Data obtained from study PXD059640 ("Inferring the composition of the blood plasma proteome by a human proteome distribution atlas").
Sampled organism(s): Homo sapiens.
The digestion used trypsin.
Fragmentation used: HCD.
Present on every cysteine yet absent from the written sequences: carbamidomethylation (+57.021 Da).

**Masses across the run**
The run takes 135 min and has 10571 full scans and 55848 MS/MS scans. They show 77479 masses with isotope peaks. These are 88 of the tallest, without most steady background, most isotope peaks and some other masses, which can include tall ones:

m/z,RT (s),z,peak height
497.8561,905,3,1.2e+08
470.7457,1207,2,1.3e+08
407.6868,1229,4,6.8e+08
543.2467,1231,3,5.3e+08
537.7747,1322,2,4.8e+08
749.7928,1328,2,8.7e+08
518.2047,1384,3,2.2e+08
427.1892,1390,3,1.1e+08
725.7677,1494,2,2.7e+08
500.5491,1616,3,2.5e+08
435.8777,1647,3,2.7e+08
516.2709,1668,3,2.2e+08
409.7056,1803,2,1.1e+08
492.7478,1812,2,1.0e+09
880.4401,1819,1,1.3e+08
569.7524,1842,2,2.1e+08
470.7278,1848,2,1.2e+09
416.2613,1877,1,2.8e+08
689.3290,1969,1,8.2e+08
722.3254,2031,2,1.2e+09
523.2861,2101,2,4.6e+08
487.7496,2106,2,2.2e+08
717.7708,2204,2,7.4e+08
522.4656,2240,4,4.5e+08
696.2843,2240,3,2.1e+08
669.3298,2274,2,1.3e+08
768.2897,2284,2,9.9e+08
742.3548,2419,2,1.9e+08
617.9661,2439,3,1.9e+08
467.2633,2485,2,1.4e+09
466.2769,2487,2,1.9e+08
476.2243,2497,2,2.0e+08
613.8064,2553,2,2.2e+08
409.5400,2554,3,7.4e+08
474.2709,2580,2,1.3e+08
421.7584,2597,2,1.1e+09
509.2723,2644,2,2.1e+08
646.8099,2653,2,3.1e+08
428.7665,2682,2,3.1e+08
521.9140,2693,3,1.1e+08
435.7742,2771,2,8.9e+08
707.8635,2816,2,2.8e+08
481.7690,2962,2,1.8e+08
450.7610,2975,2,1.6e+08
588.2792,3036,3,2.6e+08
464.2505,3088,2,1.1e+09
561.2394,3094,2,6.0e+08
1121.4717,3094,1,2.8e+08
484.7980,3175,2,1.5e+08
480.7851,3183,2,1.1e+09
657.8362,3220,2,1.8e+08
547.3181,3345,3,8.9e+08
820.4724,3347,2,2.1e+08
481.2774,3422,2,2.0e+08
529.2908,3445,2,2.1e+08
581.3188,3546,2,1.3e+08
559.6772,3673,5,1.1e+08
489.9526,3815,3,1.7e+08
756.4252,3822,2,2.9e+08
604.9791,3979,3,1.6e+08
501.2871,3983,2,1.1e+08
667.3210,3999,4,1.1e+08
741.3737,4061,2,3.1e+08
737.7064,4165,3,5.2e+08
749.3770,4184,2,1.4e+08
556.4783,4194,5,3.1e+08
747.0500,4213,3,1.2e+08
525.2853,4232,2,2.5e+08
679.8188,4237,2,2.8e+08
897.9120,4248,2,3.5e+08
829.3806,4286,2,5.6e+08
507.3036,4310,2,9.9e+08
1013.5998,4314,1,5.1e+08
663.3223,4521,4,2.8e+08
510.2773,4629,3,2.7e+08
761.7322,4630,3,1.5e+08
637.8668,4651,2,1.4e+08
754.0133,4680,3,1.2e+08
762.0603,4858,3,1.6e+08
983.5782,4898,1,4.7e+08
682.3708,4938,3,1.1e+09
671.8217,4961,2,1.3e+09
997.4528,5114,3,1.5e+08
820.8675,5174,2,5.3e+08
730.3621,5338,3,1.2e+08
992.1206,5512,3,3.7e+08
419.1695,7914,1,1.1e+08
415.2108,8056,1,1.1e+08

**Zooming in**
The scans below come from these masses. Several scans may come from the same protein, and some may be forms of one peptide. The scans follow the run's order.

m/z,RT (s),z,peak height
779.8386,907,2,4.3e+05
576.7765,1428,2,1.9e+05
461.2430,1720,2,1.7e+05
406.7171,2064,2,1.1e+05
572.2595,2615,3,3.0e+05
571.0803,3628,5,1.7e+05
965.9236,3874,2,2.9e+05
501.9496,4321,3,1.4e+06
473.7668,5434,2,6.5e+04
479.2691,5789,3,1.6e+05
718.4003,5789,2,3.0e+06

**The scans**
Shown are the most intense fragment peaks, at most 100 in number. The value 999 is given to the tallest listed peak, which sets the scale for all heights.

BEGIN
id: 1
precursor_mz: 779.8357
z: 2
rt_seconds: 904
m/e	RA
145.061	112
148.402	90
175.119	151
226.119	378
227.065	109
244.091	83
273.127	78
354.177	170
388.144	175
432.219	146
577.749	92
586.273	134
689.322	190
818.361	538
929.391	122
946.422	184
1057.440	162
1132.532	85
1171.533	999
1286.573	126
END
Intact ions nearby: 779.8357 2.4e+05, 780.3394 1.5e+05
Assignment: SGQDPQQEQEQER (0.90)
From: Tether containing UBX domain for GLUT4 (ASPSCR1, Q9BZE9)
Ions assigned: [(1171.53, "y9"), (818.36, "y6"), (226.12, "PQ internal"), (689.32, "y5"), (946.42, "y7"), (388.14, "b4"), (354.18, "PQQ internal"), (175.12, "y1"), (432.22, "y3"), (586.27, "y9 2+"), (1286.57, "y10"), (929.39, "y7-NH3"), (145.06, "b2"), (244.09, "QD internal")]

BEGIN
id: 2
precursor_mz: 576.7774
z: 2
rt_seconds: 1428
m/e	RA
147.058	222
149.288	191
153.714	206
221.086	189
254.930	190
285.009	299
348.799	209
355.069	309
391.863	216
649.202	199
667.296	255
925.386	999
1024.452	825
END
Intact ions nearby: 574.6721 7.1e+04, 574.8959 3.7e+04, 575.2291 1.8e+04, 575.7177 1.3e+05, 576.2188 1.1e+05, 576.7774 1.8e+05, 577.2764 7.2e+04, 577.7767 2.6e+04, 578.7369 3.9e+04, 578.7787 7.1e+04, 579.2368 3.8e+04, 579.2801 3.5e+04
Assignment: KVEEAFNCR (0.90)
From: Thimet oligopeptidase (THOP1, P52888)
Ions assigned: [(925.39, "y7"), (1024.45, "y8"), (667.30, "y5")]

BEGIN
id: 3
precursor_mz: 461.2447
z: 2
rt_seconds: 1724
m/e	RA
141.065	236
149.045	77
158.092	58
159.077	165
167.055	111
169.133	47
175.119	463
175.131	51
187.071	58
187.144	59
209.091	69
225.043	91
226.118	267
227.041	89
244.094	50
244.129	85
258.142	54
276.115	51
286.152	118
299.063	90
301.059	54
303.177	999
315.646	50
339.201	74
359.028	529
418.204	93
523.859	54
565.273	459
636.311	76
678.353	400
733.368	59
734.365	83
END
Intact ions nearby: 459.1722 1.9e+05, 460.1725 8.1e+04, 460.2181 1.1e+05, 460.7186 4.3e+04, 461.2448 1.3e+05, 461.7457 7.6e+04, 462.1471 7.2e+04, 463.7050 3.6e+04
Assignment: DKLFDQR (0.99)
From: Peptidyl-prolyl cis-trans isomerase FKBP4 (FKBP4, Q02790)
Ions assigned: [(303.18, "y2"), (175.12, "y1"), (565.27, "y4"), (678.35, "y5"), (226.12, "b2-H2O"), (286.15, "y2-NH3"), (418.20, "y3"), (244.13, "b2"), (339.20, "b3-H2O"), (158.09, "y1-NH3"), (244.09, "DQ internal")]

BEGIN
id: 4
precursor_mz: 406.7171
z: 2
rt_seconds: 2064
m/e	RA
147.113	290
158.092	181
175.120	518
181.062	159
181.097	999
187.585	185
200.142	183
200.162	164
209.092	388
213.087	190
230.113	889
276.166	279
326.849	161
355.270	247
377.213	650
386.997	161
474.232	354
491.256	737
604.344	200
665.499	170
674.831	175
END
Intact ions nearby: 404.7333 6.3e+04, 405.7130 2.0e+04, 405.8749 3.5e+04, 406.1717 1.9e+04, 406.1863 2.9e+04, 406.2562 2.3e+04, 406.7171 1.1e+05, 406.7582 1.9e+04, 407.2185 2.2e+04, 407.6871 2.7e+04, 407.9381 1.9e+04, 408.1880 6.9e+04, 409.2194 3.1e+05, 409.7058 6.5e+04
Assignment: (-17.03)-QPLNTTR (0.99)
From: Tyrosine-protein phosphatase non-receptor type 11 (PTPN11, Q06124)
Ions assigned: [(181.10, "a2"), (491.26, "y4"), (377.21, "y3"), (175.12, "y1"), (209.09, "b2"), (474.23, "y4-NH3"), (276.17, "y2"), (604.34, "y5"), (158.09, "y1-NH3")]

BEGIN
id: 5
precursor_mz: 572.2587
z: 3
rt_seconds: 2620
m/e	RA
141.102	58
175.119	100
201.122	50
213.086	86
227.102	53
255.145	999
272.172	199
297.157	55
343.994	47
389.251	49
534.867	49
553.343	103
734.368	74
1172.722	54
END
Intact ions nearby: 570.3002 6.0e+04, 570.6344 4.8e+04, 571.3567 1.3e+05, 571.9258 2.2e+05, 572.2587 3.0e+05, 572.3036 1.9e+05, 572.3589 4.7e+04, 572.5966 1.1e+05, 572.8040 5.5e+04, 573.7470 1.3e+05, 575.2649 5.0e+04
Assignment: unknown

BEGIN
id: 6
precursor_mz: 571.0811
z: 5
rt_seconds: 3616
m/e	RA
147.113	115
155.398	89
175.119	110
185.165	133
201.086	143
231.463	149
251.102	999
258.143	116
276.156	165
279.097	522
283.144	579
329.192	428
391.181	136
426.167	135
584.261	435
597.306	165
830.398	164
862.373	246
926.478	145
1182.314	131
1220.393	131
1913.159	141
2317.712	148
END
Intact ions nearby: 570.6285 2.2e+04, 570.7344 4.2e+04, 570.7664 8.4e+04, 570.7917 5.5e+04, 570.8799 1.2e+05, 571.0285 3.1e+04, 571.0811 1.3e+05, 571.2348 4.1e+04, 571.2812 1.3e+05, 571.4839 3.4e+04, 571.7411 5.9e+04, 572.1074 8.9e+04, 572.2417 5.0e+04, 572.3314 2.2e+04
Assignment: none found

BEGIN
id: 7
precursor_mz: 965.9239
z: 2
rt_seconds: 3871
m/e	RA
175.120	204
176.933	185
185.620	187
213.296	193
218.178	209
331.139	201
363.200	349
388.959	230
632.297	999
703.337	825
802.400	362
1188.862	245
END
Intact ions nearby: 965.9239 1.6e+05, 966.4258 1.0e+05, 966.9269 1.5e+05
Assignment: LGCYFCNDVVAPGDSTR (0.90)
From: Ubiquitin-like modifier-activating enzyme ATG7 (ATG7, O95352)
Ions assigned: [(632.30, "y6"), (703.34, "y7"), (802.40, "y8"), (363.20, "y3"), (175.12, "y1"), (331.14, "b3")]

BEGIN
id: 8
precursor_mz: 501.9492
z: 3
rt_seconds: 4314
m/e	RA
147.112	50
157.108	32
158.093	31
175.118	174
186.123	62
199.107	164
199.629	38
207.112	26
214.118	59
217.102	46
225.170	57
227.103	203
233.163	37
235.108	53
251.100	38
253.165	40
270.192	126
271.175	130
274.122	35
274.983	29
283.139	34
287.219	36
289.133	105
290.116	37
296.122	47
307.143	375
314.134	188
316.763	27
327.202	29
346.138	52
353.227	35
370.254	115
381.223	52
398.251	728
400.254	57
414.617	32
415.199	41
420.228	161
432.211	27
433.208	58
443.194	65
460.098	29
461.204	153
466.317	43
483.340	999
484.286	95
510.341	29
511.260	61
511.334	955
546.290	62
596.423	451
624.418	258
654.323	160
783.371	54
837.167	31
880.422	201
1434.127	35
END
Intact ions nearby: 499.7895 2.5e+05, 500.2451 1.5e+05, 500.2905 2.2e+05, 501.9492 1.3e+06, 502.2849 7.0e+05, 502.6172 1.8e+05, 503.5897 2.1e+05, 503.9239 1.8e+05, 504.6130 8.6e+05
Assignment: RLQLLPESFICK (0.99)
From: F-box only protein 7 (FBXO7, Q9Y3I1)
Ions assigned: [(483.34, "a4"), (511.33, "b4"), (398.25, "b3"), (596.42, "a5"), (307.14, "y2"), (624.42, "b5"), (227.10, "PE internal"), (880.42, "y7"), (314.13, "PES internal"), (199.11, "PE-CO internal"), (420.23, "y3"), (654.32, "y5"), (461.20, "PESF internal"), (270.19, "b2"), (370.25, "a3"), (289.13, "y2-H2O"), (783.37, "y6"), (235.11, "SF internal"), (381.22, "b3-NH3"), (147.11, "y1"), (296.12, "PES-H2O internal"), (253.17, "b2-NH3"), (199.63, "b3 2+"), (290.12, "y2-NH3"), (274.12, "IC internal"), (207.11, "SF-CO internal")]

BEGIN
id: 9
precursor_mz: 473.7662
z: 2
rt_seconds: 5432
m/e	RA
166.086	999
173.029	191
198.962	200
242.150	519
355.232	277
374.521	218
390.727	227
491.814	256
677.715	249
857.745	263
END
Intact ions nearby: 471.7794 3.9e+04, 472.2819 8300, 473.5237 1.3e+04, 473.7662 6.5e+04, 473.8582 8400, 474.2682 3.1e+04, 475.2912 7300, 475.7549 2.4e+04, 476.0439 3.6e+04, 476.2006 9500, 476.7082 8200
Assignment: LQLLPESF (0.60); alternatively something else (0.40)
From: F-box only protein 7 (FBXO7, Q9Y3I1), if the peptide is right
Ions assigned: [(166.09, "y1"), (242.15, "b2"), (355.23, "b3")]

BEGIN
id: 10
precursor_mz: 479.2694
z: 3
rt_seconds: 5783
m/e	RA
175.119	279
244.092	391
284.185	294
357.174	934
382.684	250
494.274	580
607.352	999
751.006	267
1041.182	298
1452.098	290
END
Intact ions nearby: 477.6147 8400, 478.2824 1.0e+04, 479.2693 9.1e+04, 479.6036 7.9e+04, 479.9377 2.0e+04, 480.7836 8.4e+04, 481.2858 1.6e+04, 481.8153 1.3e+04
Assignment: DQLVYPLLAFTR (0.90)
From: F-box only protein 7 (FBXO7, Q9Y3I1)
Ions assigned: [(607.35, "y5"), (357.17, "b3"), (494.27, "y4"), (244.09, "b2"), (175.12, "y1")]

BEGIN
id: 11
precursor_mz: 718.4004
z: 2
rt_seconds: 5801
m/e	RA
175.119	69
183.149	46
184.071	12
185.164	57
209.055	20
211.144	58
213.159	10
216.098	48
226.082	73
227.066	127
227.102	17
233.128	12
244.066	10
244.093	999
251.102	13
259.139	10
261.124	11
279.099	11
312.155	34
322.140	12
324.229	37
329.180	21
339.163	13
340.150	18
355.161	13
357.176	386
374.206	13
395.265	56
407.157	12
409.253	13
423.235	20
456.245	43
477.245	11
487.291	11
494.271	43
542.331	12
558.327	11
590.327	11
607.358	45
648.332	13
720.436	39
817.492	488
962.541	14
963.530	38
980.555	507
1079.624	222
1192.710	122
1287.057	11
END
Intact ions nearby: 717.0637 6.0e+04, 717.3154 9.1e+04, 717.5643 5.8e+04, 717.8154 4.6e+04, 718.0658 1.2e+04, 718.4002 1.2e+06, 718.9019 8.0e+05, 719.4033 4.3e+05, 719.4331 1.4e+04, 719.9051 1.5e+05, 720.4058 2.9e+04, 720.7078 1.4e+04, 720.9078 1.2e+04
The same neutral mass as scan 10, in a different charge state and at about the same time. The peaks in common include scan 10's b2, b3, y1, y4 and y5.
Assignment: DQLVYPLLAFTR (0.99)
From: F-box only protein 7 (FBXO7, Q9Y3I1)
Ions assigned: [(244.09, "b2"), (980.56, "y8"), (817.49, "y7"), (357.18, "b3"), (1079.62, "y9"), (227.07, "b2-NH3"), (1192.71, "y10"), (226.08, "b2-H2O"), (175.12, "y1"), (211.14, "PL internal"), (185.16, "LV-CO internal"), (395.27, "PLLA internal"), (216.10, "a2"), (183.15, "PL-CO internal"), (607.36, "y5"), (456.25, "b4"), (494.27, "y4"), (720.44, "y6"), (963.53, "y8-NH3"), (324.23, "PLL internal"), (329.18, "a3"), (423.24, "y3"), (340.15, "b3-NH3"), (962.54, "y8-H2O"), (374.21, "YPL internal"), (409.25, "y7 2+"), (339.16, "b3-H2O"), (233.13, "YP-CO internal"), (542.33, "PLLAF internal"), (487.29, "YPLL internal"), (477.25, "y4-NH3"), (261.12, "YP internal"), (590.33, "y5-NH3"), (213.16, "LV internal"), (259.14, "y2-NH3")]

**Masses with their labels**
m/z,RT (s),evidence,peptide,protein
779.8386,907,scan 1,SGQDPQQEQEQER,ASPSCR1
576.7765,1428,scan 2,KVEEAFNCR,THOP1
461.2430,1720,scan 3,DKLFDQR,FKBP4
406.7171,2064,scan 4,(-17.03)-QPLNTTR,PTPN11
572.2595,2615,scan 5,unlabelled,-
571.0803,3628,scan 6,unlabelled,-
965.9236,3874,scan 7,LGCYFCNDVVAPGDSTR,ATG7
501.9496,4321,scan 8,RLQLLPESFICK,FBXO7
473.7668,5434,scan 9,LQLLPESF (uncertain),"FBXO7, if the peptide is right"
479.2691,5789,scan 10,DQLVYPLLAFTR,FBXO7
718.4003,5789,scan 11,DQLVYPLLAFTR,FBXO7

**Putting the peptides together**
- Scans 8, 10 and 11: 2 peptides of F-box only protein 7 (FBXO7, Q9Y3I1). These scans cover residues 276-287 and 310-321 of its 522 residues. Scan 9 may belong here too.